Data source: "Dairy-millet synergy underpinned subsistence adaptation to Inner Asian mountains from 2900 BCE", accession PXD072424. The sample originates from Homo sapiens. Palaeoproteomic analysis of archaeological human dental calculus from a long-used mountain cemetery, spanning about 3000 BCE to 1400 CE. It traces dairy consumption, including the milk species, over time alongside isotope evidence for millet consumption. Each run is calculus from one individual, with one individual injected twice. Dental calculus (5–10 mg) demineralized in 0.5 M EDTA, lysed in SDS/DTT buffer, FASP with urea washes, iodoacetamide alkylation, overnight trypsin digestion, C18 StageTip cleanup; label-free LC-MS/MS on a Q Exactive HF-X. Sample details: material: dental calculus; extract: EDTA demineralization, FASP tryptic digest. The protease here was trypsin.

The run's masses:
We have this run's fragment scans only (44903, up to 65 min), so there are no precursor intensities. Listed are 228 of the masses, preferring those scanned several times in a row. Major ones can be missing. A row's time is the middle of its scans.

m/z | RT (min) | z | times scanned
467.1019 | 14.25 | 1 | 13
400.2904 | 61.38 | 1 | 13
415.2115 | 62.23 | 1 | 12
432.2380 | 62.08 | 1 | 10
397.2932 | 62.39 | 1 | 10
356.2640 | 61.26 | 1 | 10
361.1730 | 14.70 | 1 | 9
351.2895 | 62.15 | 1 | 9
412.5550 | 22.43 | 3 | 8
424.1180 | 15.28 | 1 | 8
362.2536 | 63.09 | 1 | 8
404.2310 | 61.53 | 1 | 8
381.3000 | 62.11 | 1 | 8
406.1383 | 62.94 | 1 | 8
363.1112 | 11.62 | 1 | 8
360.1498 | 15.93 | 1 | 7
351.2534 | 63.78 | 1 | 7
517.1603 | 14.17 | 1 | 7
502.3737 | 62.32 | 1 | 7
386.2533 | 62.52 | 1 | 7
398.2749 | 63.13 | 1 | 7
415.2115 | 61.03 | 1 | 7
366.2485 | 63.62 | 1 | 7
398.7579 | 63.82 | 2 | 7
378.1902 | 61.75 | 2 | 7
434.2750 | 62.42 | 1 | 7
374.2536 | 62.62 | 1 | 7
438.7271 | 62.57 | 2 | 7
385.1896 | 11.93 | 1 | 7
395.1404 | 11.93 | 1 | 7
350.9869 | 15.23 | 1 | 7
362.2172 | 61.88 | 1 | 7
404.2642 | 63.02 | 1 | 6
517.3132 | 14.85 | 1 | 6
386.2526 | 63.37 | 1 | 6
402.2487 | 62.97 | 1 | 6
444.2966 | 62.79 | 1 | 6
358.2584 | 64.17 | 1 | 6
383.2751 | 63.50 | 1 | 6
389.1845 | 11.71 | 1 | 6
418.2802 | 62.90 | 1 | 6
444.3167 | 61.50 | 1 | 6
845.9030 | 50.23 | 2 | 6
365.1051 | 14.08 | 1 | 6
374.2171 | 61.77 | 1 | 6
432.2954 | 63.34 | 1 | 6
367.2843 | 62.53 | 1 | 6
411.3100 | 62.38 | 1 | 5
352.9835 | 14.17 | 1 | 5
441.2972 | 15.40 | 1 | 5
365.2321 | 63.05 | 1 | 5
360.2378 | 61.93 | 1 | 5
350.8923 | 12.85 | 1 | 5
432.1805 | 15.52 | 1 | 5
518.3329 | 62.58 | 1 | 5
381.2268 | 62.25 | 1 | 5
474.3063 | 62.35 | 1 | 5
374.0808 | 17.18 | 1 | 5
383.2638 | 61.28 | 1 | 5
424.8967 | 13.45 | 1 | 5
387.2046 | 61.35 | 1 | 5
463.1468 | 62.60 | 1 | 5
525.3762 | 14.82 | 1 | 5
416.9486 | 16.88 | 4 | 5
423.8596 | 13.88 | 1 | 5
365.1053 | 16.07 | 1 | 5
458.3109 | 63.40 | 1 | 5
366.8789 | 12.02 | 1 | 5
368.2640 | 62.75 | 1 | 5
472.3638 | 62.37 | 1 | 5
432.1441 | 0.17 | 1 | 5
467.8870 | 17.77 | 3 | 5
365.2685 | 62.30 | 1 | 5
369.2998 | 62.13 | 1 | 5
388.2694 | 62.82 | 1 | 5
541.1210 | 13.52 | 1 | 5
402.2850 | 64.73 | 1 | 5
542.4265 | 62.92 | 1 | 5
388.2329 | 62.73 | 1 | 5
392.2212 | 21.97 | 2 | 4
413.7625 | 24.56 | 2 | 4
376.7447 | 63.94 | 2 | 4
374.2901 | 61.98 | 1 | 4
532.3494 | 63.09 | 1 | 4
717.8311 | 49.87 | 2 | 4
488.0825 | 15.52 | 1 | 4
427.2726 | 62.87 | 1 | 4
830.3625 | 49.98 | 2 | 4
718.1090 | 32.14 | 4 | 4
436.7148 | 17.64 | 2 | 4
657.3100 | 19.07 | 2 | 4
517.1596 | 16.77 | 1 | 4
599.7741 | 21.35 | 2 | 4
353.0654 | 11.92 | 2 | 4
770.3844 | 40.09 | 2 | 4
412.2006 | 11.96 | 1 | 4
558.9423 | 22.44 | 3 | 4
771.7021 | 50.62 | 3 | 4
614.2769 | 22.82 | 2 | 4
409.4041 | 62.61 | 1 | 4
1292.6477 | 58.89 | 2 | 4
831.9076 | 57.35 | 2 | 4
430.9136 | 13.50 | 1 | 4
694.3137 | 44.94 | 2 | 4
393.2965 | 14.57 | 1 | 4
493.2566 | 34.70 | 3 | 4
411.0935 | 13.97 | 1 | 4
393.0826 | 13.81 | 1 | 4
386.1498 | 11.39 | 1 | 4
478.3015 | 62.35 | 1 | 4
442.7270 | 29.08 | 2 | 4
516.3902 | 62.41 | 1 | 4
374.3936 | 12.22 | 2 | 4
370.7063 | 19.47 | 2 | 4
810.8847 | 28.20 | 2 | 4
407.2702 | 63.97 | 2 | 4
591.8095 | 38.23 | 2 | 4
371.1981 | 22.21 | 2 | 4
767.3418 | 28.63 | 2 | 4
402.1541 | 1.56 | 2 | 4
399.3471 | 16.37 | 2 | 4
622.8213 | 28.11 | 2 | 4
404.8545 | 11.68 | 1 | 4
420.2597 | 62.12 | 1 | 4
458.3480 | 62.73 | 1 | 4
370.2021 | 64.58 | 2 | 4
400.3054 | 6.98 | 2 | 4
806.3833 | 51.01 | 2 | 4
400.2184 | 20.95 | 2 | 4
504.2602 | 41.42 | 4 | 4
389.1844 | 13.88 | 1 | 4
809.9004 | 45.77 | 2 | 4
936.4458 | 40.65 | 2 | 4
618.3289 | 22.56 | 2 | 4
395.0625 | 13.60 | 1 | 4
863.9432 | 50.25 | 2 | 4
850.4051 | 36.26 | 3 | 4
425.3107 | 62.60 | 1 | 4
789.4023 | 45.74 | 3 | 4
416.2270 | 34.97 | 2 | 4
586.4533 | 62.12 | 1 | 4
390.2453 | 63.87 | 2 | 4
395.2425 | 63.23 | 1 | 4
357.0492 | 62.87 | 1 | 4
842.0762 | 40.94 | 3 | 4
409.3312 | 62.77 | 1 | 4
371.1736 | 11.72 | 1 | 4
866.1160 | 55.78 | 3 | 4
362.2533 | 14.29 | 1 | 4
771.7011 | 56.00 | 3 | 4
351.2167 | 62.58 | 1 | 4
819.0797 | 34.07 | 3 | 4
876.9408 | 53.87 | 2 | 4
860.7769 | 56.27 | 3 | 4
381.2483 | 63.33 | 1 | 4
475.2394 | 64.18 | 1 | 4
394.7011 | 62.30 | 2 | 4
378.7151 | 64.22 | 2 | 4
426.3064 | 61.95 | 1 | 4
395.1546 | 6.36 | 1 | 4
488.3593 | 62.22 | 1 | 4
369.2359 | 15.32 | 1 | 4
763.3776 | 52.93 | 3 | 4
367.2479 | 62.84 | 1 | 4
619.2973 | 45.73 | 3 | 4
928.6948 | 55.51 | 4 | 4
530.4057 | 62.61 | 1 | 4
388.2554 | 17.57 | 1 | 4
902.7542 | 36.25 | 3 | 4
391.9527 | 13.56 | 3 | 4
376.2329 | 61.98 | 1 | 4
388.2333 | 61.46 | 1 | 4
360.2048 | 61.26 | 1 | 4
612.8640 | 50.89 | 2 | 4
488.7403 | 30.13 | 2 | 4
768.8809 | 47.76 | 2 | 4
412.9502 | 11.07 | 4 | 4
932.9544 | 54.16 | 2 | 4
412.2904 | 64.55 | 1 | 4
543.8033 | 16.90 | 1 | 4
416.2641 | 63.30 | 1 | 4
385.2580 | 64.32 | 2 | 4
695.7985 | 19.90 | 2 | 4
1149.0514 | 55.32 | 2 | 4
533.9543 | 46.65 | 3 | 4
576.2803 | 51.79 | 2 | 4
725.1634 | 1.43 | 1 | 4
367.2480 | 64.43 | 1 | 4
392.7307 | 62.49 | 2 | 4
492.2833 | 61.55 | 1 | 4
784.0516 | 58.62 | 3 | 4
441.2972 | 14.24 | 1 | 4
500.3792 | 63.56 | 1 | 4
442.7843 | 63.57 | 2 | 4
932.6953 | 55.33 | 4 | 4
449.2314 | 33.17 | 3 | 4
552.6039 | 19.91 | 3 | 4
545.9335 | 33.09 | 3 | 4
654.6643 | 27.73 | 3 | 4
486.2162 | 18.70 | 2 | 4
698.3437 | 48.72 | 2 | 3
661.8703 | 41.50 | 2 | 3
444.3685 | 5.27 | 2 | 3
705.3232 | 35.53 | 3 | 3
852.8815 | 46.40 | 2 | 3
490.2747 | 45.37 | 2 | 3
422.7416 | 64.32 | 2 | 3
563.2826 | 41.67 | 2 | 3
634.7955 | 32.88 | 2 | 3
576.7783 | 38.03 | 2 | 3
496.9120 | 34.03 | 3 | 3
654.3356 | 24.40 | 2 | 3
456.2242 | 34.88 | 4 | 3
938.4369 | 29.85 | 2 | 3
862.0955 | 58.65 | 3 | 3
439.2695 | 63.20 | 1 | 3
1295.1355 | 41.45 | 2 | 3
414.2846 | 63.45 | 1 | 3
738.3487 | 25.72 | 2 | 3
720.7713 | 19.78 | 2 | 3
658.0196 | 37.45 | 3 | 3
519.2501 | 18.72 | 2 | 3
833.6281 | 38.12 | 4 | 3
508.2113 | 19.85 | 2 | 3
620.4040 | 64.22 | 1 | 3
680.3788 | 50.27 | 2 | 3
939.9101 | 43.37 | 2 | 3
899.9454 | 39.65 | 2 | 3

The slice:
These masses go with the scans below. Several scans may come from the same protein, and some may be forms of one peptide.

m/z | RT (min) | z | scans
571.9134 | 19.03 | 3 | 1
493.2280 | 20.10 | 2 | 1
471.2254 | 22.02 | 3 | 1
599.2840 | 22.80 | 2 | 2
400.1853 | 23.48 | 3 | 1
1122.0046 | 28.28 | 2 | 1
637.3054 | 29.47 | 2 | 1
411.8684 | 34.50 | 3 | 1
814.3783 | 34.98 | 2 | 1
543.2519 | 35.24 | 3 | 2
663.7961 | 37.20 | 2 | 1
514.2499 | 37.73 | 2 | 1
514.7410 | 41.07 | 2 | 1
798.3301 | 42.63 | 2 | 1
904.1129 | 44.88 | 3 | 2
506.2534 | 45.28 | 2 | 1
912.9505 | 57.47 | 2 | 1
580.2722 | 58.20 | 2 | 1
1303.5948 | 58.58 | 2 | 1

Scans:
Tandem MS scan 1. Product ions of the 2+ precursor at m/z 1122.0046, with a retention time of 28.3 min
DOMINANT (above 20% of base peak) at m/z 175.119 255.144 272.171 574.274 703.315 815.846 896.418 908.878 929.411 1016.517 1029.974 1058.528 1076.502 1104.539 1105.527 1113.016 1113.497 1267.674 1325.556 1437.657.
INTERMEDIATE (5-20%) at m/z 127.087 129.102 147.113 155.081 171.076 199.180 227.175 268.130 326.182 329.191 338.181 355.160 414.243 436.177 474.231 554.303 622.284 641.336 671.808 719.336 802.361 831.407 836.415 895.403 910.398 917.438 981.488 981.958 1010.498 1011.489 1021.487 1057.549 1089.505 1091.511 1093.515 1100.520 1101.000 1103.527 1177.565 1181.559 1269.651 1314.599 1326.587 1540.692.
Proposed peptide: LLAEGEGC[Carbamidomethyl]APC[Carbamidomethyl]RPEEC[Carbamidomethyl]AAPR, confident, 99%
From: Kazal-type serine protease inhibitor domain-containing protein 1 (KAZALD1, Q96I82)
Peak annotations:
175.12	y1
272.17	y2
414.24	y4
574.27	y5
703.32	y6
929.41	y8
671.81	y11++
815.85	y14++
908.88	y16++
227.18	b2
1314.60	b12
1540.69	b14
255.14	y2-NH3
326.18	y3-NH3
1325.56	y11-NH3
199.18	a2
1113.50	p-NH3++

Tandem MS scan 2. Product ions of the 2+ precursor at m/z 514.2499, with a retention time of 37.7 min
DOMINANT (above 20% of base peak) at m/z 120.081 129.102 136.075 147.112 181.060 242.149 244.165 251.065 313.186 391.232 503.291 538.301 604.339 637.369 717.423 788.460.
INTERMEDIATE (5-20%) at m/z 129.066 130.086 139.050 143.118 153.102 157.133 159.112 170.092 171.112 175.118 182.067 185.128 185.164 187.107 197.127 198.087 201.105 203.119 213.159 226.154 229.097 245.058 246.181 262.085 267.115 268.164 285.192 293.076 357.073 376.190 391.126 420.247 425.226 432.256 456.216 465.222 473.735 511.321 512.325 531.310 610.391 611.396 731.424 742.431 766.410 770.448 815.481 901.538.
Proposed peptide: NM[Oxidation]EVFFPK, confident, 99%
From: Protein Z-dependent protease inhibitor (SERPINA10, Q9UK55)
Peak annotations:
147.11	y1
244.17	y2
391.23	y3
538.30	y4
637.37	y5
766.41	y6
262.09	b2
391.13	b3
129.10	y1-H2O
130.09	y1-NH3
226.15	y2-H2O
198.09	b2-CH4SO
245.06	b2-NH3
120.08	immonium F

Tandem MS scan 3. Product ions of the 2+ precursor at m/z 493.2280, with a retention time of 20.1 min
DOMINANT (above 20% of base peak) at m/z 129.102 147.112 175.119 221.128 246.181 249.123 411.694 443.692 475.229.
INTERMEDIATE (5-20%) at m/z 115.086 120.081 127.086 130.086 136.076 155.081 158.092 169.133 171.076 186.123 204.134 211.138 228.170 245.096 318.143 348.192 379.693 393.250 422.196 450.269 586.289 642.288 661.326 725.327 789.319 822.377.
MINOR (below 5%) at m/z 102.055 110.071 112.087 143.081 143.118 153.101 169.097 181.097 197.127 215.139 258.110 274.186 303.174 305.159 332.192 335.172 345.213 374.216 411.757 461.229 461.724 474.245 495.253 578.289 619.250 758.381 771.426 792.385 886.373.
Proposed peptide: VPM[Oxidation]M[Oxidation]YGAGK, confident, 99%
From: Protein Z-dependent protease inhibitor (SERPINA10, Q9UK55)
Peak annotations:
147.11	y1
204.13	y2
332.19	y4
495.25	y5
642.29	y6
789.32	y7
886.37	y8
443.69	y8++
197.13	b2
129.10	y1-H2O
130.09	y1-NH3
186.12	y2-H2O
578.29	y6-CH4SO
725.33	y7-CH4SO
822.38	y8-CH4SO
411.69	y8-CH4SO++
169.13	a2
461.23	p-CH4SO++
136.08	immonium Y

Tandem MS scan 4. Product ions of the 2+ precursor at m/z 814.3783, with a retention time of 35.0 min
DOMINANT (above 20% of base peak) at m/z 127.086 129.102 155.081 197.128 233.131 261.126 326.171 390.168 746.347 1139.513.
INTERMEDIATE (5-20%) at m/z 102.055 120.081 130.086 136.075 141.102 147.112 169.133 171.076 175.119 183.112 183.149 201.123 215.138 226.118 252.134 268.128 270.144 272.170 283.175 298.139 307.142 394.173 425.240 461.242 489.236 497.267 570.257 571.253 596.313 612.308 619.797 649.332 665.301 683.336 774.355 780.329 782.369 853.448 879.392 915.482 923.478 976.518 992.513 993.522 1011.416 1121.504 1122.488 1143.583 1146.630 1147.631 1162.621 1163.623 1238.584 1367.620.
Proposed peptide: M[Oxidation]LEVPYVDRN[Deamidated]SC[Carbamidomethyl]K, confident, 99%
From: Coagulation factor X (F10, P00742)
Peak annotations:
147.11	y1
307.14	y2
394.17	y3
665.30	y5
780.33	y6
879.39	y7
1139.51	y9
570.26	y9++
1238.58	y10
619.80	y10++
1367.62	y11
261.13	b2
390.17	b3
489.24	b4
129.10	y1-H2O
130.09	y1-NH3
1121.50	y9-H2O
1122.49	y9-NH3
197.13	b2-CH4SO
326.17	b3-CH4SO
425.24	b4-CH4SO
233.13	a2
461.24	a4
782.37	p-CH4SO++
746.35	internal PYVDRN[Deamidated]
102.06	immonium E
136.08	immonium Y

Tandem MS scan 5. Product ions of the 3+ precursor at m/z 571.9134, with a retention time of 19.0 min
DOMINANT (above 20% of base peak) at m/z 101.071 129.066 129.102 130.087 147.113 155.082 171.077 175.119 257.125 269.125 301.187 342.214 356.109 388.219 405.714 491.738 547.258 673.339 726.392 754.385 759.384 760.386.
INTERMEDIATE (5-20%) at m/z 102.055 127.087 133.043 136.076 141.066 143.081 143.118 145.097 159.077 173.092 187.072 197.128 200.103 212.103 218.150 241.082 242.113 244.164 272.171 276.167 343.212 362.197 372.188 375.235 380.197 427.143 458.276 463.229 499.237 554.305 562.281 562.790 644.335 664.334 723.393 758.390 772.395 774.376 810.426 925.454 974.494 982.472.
Proposed peptide: QEDAC[Carbamidomethyl]QGDSGGPHVTR, probable, 90%
From: Coagulation factor X (F10, P00742)
Peak annotations:
175.12	y1
276.17	y2
375.24	y3
723.39	y7
362.20	y7++
810.43	y8
405.71	y8++
925.45	y9
463.23	y9++
982.47	y10
491.74	y10++
547.26	y11-NH3++
241.08	b2-NH3
356.11	b3-NH3
427.14	b4-NH3
101.07	a1
212.10	internal GGP
102.06	immonium E
133.04	immonium C(cam)

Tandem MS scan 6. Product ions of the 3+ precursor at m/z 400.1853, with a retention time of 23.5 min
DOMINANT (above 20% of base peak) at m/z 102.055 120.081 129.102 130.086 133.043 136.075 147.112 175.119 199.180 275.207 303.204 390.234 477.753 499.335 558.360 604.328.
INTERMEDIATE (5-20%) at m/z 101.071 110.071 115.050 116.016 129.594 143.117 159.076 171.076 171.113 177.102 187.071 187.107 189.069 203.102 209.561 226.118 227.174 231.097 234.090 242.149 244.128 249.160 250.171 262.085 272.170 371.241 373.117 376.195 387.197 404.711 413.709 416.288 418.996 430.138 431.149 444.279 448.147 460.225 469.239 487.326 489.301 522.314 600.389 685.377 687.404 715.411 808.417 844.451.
Proposed peptide: C[Carbamidomethyl]TEGFN[Deamidated]VDKK, confident, 99%
From: Vitronectin (VTN, P04004)
Peak annotations:
147.11	y1
275.21	y2
390.23	y3
489.30	y4
604.33	y5
808.42	y7
404.71	y7++
262.09	b2
448.15	b4
129.10	y1-H2O
130.09	y1-NH3
129.59	y2-NH3++
187.11	y3-NH3++
460.23	y8-H2O++
373.12	b3-H2O
430.14	b4-H2O
133.04	a1
234.09	a2
102.06	immonium E
120.08	immonium F

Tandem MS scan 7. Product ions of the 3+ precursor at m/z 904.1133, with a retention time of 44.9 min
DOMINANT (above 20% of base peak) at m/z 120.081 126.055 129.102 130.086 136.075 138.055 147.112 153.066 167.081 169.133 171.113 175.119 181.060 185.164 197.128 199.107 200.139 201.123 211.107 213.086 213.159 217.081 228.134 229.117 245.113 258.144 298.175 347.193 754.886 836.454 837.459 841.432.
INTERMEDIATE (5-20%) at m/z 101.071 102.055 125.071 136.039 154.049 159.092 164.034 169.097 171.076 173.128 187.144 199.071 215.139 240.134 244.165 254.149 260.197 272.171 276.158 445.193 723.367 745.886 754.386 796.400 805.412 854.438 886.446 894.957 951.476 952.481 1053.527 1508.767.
Proposed peptide: not identified

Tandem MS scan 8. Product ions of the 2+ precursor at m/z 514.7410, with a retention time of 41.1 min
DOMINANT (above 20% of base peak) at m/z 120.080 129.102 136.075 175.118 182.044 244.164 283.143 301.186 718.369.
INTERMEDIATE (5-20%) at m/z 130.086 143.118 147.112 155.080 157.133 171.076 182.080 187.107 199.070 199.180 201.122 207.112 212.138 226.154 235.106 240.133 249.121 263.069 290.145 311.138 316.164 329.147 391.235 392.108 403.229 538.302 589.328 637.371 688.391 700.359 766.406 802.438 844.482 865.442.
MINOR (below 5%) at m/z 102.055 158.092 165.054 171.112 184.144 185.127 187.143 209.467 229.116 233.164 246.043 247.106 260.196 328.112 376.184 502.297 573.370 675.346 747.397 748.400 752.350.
Compared with scan 2, the neutral mass is about 0.98 Da heavier. Shared peaks include scan 2's y1, y2, y3, y4, y5 and y6. Moved by the same mass: that scan's b2 to 263.07, b3 to 392.11.
Proposed peptide: N[Deamidated]M[Oxidation]EVFFPK, confident, 99%
From: Protein Z-dependent protease inhibitor (SERPINA10, Q9UK55)
Peak annotations:
147.11	y1
244.16	y2
391.24	y3
538.30	y4
637.37	y5
766.41	y6
263.07	b2
392.11	b3
129.10	y1-H2O
130.09	y1-NH3
226.15	y2-H2O
748.40	y6-H2O
199.07	b2-CH4SO
246.04	b2-NH3
328.11	b3-CH4SO
376.18	internal EVF
102.06	immonium E
120.08	immonium F

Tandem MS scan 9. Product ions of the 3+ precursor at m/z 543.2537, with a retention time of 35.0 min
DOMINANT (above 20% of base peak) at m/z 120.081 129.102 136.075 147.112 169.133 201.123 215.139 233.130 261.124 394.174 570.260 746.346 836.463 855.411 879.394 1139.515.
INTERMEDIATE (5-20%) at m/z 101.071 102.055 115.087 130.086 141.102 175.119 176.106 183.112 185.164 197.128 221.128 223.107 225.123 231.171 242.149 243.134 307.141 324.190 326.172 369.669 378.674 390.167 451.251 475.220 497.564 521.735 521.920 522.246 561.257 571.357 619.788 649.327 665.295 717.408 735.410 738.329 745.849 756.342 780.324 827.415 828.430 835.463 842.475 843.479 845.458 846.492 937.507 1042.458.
The same neutral mass as scan 4, at another charge and at about the same time. Shared peaks include scan 4's y2, y3, y5, y6, y7, y9, y9++ and y10++.
Proposed peptide: M[Oxidation]LEVPYVDRN[Deamidated]SC[Carbamidomethyl]K, confident, 99%
From: Coagulation factor X (F10, P00742)
Peak annotations:
147.11	y1
307.14	y2
394.17	y3
665.30	y5
780.32	y6
879.39	y7
1042.46	y8
521.74	y8++
1139.52	y9
570.26	y9++
619.79	y10++
261.12	b2
390.17	b3
129.10	y1-H2O
130.09	y1-NH3
561.26	y9-H2O++
197.13	b2-CH4SO
326.17	b3-CH4SO
233.13	a2
521.92	p-CH4SO+++
475.22	internal PYVD
746.35	internal PYVDRN[Deamidated]
102.06	immonium E
136.08	immonium Y

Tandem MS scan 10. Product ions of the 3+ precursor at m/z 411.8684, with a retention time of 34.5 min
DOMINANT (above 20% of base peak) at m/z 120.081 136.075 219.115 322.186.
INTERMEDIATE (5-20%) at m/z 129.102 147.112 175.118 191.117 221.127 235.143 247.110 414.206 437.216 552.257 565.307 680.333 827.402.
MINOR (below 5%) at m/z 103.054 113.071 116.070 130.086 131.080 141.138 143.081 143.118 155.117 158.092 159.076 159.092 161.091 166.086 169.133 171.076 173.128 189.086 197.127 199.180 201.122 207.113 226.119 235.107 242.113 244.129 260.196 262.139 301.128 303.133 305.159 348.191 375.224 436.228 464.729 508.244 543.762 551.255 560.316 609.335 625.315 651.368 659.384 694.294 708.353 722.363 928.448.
Proposed peptide: FASTFDKN[Deamidated]FR, confident, 99%
From: Protein Z-dependent protease inhibitor (SERPINA10, Q9UK55)
Peak annotations:
175.12	y1
322.19	y2
437.22	y3
565.31	y4
680.33	y5
827.40	y6
414.21	y6++
928.45	y7
464.73	y7++
508.24	y8++
543.76	y9++
219.12	b2
158.09	y1-NH3
305.16	y2-NH3
191.12	a2
131.08	internal AS-CO
159.08	internal AS
161.09	internal ST-CO
171.08	internal ST-H2O
189.09	internal ST
244.13	internal DK
120.08	immonium F

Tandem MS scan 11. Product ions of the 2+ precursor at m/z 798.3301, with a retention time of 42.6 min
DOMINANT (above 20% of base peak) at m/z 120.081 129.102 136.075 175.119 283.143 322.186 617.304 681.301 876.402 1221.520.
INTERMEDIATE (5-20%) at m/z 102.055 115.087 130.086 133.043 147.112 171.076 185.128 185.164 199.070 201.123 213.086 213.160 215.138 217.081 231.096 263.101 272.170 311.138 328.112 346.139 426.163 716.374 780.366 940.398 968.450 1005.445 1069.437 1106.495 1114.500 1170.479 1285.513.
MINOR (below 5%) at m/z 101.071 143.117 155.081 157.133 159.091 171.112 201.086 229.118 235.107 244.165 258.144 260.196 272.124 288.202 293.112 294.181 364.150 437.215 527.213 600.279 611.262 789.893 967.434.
Proposed peptide: YFDTEC[Carbamidomethyl]VPM[Oxidation]N[Deamidated]FR, likely, 70% or YFDTEC[Carbamidomethyl]VP[Oxidation]MN[Deamidated]FR, unlikely, 25%
Same sequence; the site is what is uncertain.
From: Protein Z-dependent protease inhibitor (SERPINA10, Q9UK55)
Peak annotations under the best match:
175.12	y1
322.19	y2
437.22	y3
681.30	y5
780.37	y6
940.40	y7
1069.44	y8
1170.48	y9
1285.51	y10
311.14	b2
426.16	b3
527.21	b4
617.30	y5-CH4SO
716.37	y6-CH4SO
876.40	y7-CH4SO
1005.45	y8-CH4SO
1106.50	y9-CH4SO
1221.52	y10-CH4SO
283.14	a2
199.07	internal DT-H2O
213.09	internal TE-H2O
217.08	internal DT
231.10	internal TE
235.11	internal FD-CO
263.10	internal FD
346.14	internal FDT-H2O
364.15	internal FDT
102.06	immonium E
120.08	immonium F
133.04	immonium C(cam)
136.08	immonium Y

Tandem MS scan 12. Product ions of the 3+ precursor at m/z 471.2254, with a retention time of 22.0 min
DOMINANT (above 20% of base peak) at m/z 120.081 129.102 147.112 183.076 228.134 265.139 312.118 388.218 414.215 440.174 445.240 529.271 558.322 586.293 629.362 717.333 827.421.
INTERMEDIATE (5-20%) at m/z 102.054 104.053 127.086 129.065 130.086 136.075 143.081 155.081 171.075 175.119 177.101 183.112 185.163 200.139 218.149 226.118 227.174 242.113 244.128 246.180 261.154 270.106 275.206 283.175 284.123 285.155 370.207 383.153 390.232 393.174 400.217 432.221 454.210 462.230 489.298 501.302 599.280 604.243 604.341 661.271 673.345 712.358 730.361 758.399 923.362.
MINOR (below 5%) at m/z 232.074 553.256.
Against scan 6, this peptide measures about 213.12 Da heavier. Recurring here: that scan's y1, y2, y3, y4 and y5. Moved by the same mass: scan 6's b4 to 661.27 (b6 here).
Proposed peptide: GRC[Carbamidomethyl]TEGFN[Deamidated]VDKK, probable, 90%
From: Vitronectin (VTN, P04004)
Peak annotations:
147.11	y1
275.21	y2
390.23	y3
489.30	y4
604.34	y5
604.24	b5
661.27	b6
923.36	b8
129.10	y1-H2O
130.09	y1-NH3
102.05	immonium E
120.08	immonium F

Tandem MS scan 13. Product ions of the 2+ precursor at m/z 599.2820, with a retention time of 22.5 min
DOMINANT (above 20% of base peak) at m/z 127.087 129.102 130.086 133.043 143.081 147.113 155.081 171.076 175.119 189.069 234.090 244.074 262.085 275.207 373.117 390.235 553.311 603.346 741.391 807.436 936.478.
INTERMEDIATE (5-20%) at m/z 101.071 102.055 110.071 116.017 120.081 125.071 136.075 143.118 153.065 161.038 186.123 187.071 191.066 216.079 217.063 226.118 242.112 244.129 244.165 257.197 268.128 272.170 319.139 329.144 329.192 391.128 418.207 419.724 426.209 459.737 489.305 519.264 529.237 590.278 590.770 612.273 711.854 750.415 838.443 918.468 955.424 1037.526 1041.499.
Against scan 6, the neutral mass is about 0.98 Da lighter. Shared peaks include scan 6's b2, y1, y2, y3 and y4. Moved by the same mass: scan 6's y5 to 603.35, y7 to 807.44.
Proposed peptide: C[Carbamidomethyl]TEGFNVDKK, confident, 99%
From: Vitronectin (VTN, P04004)
Peak annotations:
147.11	y1
275.21	y2
390.24	y3
489.31	y4
603.35	y5
750.42	y6
807.44	y7
936.48	y8
1037.53	y9
519.26	y9++
262.09	b2
391.13	b3
129.10	y1-H2O
130.09	y1-NH3
257.20	y2-H2O
918.47	y8-H2O
459.74	y8-H2O++
244.07	b2-H2O
373.12	b3-H2O
133.04	a1
234.09	a2
590.28	p-H2O++
590.77	p-NH3++
187.07	internal EG
244.13	internal DK
319.14	internal GFN
329.14	internal NVD
418.21	internal GFNV
102.06	immonium E
120.08	immonium F

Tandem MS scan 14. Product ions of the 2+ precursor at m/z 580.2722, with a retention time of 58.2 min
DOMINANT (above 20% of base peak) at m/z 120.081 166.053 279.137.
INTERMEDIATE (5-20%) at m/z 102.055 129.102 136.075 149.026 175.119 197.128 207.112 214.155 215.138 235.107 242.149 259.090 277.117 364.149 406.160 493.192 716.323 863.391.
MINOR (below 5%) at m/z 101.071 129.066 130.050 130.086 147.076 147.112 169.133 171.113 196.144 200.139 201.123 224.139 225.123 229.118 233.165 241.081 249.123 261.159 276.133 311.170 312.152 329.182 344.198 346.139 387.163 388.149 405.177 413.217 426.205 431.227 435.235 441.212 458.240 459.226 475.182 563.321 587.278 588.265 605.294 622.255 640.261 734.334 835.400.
Proposed peptide: QLSFEEFIM[Oxidation], confident, 99%
From: Protein S100-A9 (S100A9, P06702)
Peak annotations:
166.05	y1
279.14	y2
426.21	y3
242.15	b2
329.18	b3
605.29	b5
734.33	b6
215.14	y2-CH4SO
224.14	b2-H2O
225.12	b2-NH3
311.17	b3-H2O
312.15	b3-NH3
458.24	b4-H2O
459.23	b4-NH3
587.28	b5-H2O
588.27	b5-NH3
716.32	b6-H2O
863.39	b7-H2O
101.07	a1
214.16	a2
201.12	internal LS
207.11	internal SF-CO
233.17	internal FI-CO
235.11	internal SF
241.08	internal EE-H2O
249.12	internal FE-CO
259.09	internal EE
261.16	internal FI
277.12	internal FE
346.14	internal SFE-H2O
364.15	internal SFE
388.15	internal FEE-H2O
406.16	internal FEE
493.19	internal SFEE
102.06	immonium E
120.08	immonium F

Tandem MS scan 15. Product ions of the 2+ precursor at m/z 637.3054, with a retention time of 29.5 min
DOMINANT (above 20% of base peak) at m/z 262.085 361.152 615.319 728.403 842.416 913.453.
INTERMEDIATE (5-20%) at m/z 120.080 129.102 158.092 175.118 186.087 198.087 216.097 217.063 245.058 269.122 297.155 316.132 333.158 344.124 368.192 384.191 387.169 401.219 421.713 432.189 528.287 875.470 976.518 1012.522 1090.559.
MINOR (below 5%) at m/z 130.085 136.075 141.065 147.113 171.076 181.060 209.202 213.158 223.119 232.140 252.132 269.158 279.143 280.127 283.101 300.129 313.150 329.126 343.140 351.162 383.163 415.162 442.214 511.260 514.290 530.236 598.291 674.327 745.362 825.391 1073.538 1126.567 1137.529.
Proposed peptide: M[Oxidation]NVAPAC[Carbamidomethyl]LPER, confident, 99%
From: Coagulation factor X (F10, P00742)
Peak annotations:
175.12	y1
674.33	y5
745.36	y6
842.42	y7
421.71	y7++
913.45	y8
1012.52	y9
1126.57	y10
262.09	b2
361.15	b3
432.19	b4
158.09	y1-NH3
825.39	y7-NH3
198.09	b2-CH4SO
245.06	b2-NH3
297.16	b3-CH4SO
343.14	b3-H2O
344.12	b3-NH3
368.19	b4-CH4SO
415.16	b4-NH3
333.16	a3
329.13	internal PAC[Carbamidomethyl]
442.21	internal PAC[Carbamidomethyl]L

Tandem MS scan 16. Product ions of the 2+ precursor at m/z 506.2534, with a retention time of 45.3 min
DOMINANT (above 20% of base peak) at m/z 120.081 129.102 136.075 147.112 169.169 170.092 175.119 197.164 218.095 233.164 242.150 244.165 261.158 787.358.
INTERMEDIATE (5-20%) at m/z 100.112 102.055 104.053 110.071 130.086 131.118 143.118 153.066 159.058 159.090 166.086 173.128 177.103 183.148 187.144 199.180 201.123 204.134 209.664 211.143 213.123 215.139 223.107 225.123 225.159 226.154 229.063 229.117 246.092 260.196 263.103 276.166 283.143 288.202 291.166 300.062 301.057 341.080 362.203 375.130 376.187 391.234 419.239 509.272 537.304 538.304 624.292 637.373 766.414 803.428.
Against scan 2, the neutral mass is about 15.99 Da lighter. Shared peaks include that scan's y1, y2, y3, y4, y5 and y6. Shifted by that mass: scan 2's b2 to 246.09, b3 to 375.13.
Proposed peptide: NMEVFFPK, confident, 99%
From: Protein Z-dependent protease inhibitor (SERPINA10, Q9UK55)
Peak annotations:
147.11	y1
244.17	y2
391.23	y3
538.30	y4
637.37	y5
766.41	y6
246.09	b2
375.13	b3
129.10	y1-H2O
130.09	y1-NH3
226.15	y2-H2O
229.06	b2-NH3
218.10	a2
376.19	internal EVF
102.06	immonium E
104.05	immonium M
120.08	immonium F

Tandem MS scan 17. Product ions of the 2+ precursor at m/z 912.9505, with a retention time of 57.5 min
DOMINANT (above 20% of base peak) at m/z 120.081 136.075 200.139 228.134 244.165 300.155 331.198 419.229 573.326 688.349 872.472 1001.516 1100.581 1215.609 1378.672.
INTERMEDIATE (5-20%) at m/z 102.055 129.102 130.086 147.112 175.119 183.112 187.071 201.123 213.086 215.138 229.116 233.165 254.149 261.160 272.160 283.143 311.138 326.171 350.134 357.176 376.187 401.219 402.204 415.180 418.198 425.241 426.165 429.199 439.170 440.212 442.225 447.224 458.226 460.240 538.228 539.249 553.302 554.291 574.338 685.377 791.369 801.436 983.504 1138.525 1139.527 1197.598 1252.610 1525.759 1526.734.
Proposed peptide: ADLFYDVEALDLESPK, confident, 99%
From: Histidine-rich glycoprotein (HRG, P04196)
Peak annotations:
147.11	y1
244.17	y2
331.20	y3
460.24	y4
573.33	y5
688.35	y6
801.44	y7
872.47	y8
1001.52	y9
1100.58	y10
1215.61	y11
1378.67	y12
187.07	b2
300.16	b3
447.22	b4
129.10	y1-H2O
130.09	y1-NH3
442.23	y4-H2O
983.50	y9-H2O
1197.60	y11-H2O
272.16	a3
419.23	a4
233.17	internal LF-CO
261.16	internal LF
283.14	internal FY-CO
311.14	internal FY
376.19	internal DLF
415.18	internal DVEA
426.17	internal FYD
429.20	internal EALD
539.25	internal DLFY
102.06	immonium E
120.08	immonium F
136.08	immonium Y

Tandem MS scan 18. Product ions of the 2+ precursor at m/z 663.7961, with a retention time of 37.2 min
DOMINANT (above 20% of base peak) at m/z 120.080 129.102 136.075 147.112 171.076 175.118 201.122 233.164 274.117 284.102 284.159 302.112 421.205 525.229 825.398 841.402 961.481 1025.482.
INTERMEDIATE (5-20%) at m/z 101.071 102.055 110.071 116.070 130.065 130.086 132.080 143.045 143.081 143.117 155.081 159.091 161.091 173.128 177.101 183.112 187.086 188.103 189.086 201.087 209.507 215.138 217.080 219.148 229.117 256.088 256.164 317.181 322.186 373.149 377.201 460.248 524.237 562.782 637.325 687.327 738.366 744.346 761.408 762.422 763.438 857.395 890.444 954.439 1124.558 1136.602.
Proposed peptide: DWAESTLM[Oxidation]TQ[Deamidated]K, confident, 98%
From: Coagulation factor X (F10, P00742)
Peak annotations:
147.11	y1
377.20	y3
524.24	y4
637.33	y5
738.37	y6
825.40	y7
954.44	y8
1025.48	y9
302.11	b2
373.15	b3
129.10	y1-H2O
130.09	y1-NH3
890.44	y8-CH4SO
961.48	y9-CH4SO
284.10	b2-H2O
274.12	a2
102.06	immonium E
159.09	immonium W

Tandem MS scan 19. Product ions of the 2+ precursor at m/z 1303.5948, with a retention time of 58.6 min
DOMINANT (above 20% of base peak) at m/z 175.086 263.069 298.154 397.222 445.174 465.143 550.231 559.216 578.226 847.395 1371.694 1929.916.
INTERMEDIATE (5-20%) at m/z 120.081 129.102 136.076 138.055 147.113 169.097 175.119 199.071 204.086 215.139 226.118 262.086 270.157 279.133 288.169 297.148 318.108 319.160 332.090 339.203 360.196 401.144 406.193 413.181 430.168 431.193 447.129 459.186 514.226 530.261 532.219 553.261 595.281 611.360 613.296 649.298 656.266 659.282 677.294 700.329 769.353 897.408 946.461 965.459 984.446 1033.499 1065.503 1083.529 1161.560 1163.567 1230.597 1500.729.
Proposed peptide: M[Oxidation]DW[Oxidation]LVPATC[Carbamidomethyl]EPIQSVFFFSGDK, probable, 90%
From: Vitronectin (VTN, P04004)
Peak annotations:
147.11	y1
319.16	y3
406.19	y4
553.26	y5
700.33	y6
847.40	y7
946.46	y8
1033.50	y9
1161.56	y10
1371.69	y12
1500.73	y13
1929.92	y17
965.46	y17++
263.07	b2
465.14	b3
578.23	b4
677.29	b5
129.10	y1-H2O
1163.57	y20-H2O++
199.07	b2-CH4SO
401.14	b3-CH4SO
447.13	b3-H2O
514.23	b4-CH4SO
613.30	b5-CH4SO
659.28	b5-H2O
550.23	a4
649.30	a5
169.10	internal PA
262.09	internal TC[Carbamidomethyl]
318.11	internal DW[Oxidation]
339.20	internal PIQ
431.19	internal DW[Oxidation]L
530.26	internal DW[Oxidation]LV
559.22	internal PATC[Carbamidomethyl]E
656.27	internal PATC[Carbamidomethyl]EP
120.08	immonium F

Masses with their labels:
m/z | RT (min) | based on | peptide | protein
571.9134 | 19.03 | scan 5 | QEDAC[Carbamidomethyl]QGDSGGPHVTR | F10
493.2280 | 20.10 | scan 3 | VPM[Oxidation]M[Oxidation]YGAGK | SERPINA10
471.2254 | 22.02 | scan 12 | GRC[Carbamidomethyl]TEGFN[Deamidated]VDKK | VTN
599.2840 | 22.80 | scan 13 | C[Carbamidomethyl]TEGFNVDKK | VTN
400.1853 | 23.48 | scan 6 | C[Carbamidomethyl]TEGFN[Deamidated]VDKK | VTN
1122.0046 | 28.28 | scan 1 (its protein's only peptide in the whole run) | LLAEGEGC[Carbamidomethyl]APC[Carbamidomethyl]RPEEC[Carbamidomethyl]AAPR | KAZALD1 (rests on one peptide)
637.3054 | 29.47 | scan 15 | M[Oxidation]NVAPAC[Carbamidomethyl]LPER | F10
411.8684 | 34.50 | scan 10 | FASTFDKN[Deamidated]FR | SERPINA10
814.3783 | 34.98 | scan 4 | M[Oxidation]LEVPYVDRN[Deamidated]SC[Carbamidomethyl]K | F10
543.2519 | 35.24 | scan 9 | M[Oxidation]LEVPYVDRN[Deamidated]SC[Carbamidomethyl]K | F10
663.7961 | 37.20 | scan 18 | DWAESTLM[Oxidation]TQ[Deamidated]K | F10
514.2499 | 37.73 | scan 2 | NM[Oxidation]EVFFPK | SERPINA10
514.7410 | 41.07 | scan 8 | N[Deamidated]M[Oxidation]EVFFPK | SERPINA10
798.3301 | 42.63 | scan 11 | YFDTEC[Carbamidomethyl]VPM[Oxidation]N[Deamidated]FR (site uncertain) | SERPINA10
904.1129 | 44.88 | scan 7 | unlabelled | -
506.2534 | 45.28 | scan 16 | NMEVFFPK | SERPINA10
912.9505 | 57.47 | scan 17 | ADLFYDVEALDLESPK | HRG
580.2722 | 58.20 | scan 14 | QLSFEEFIM[Oxidation] | S100A9
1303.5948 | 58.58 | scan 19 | M[Oxidation]DW[Oxidation]LVPATC[Carbamidomethyl]EPIQSVFFFSGDK | VTN

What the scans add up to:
- Scans 2, 3, 8, 10, 11 and 16: 4 peptides of Protein Z-dependent protease inhibitor (SERPINA10, Q9UK55). These scans cover residues 185-196, 266-284 and 332-339 of its 444 residues.
- Scans 4, 5, 9, 15 and 18: 4 peptides of Coagulation factor X (F10, P00742). These scans cover residues 336-357, 379-391 and 411-426 of its 488 residues.
- Scans 6, 12, 13 and 19: 3 peptides of Vitronectin (VTN, P04004). These scans cover residues 26-37 and 422-443 of its 478 residues.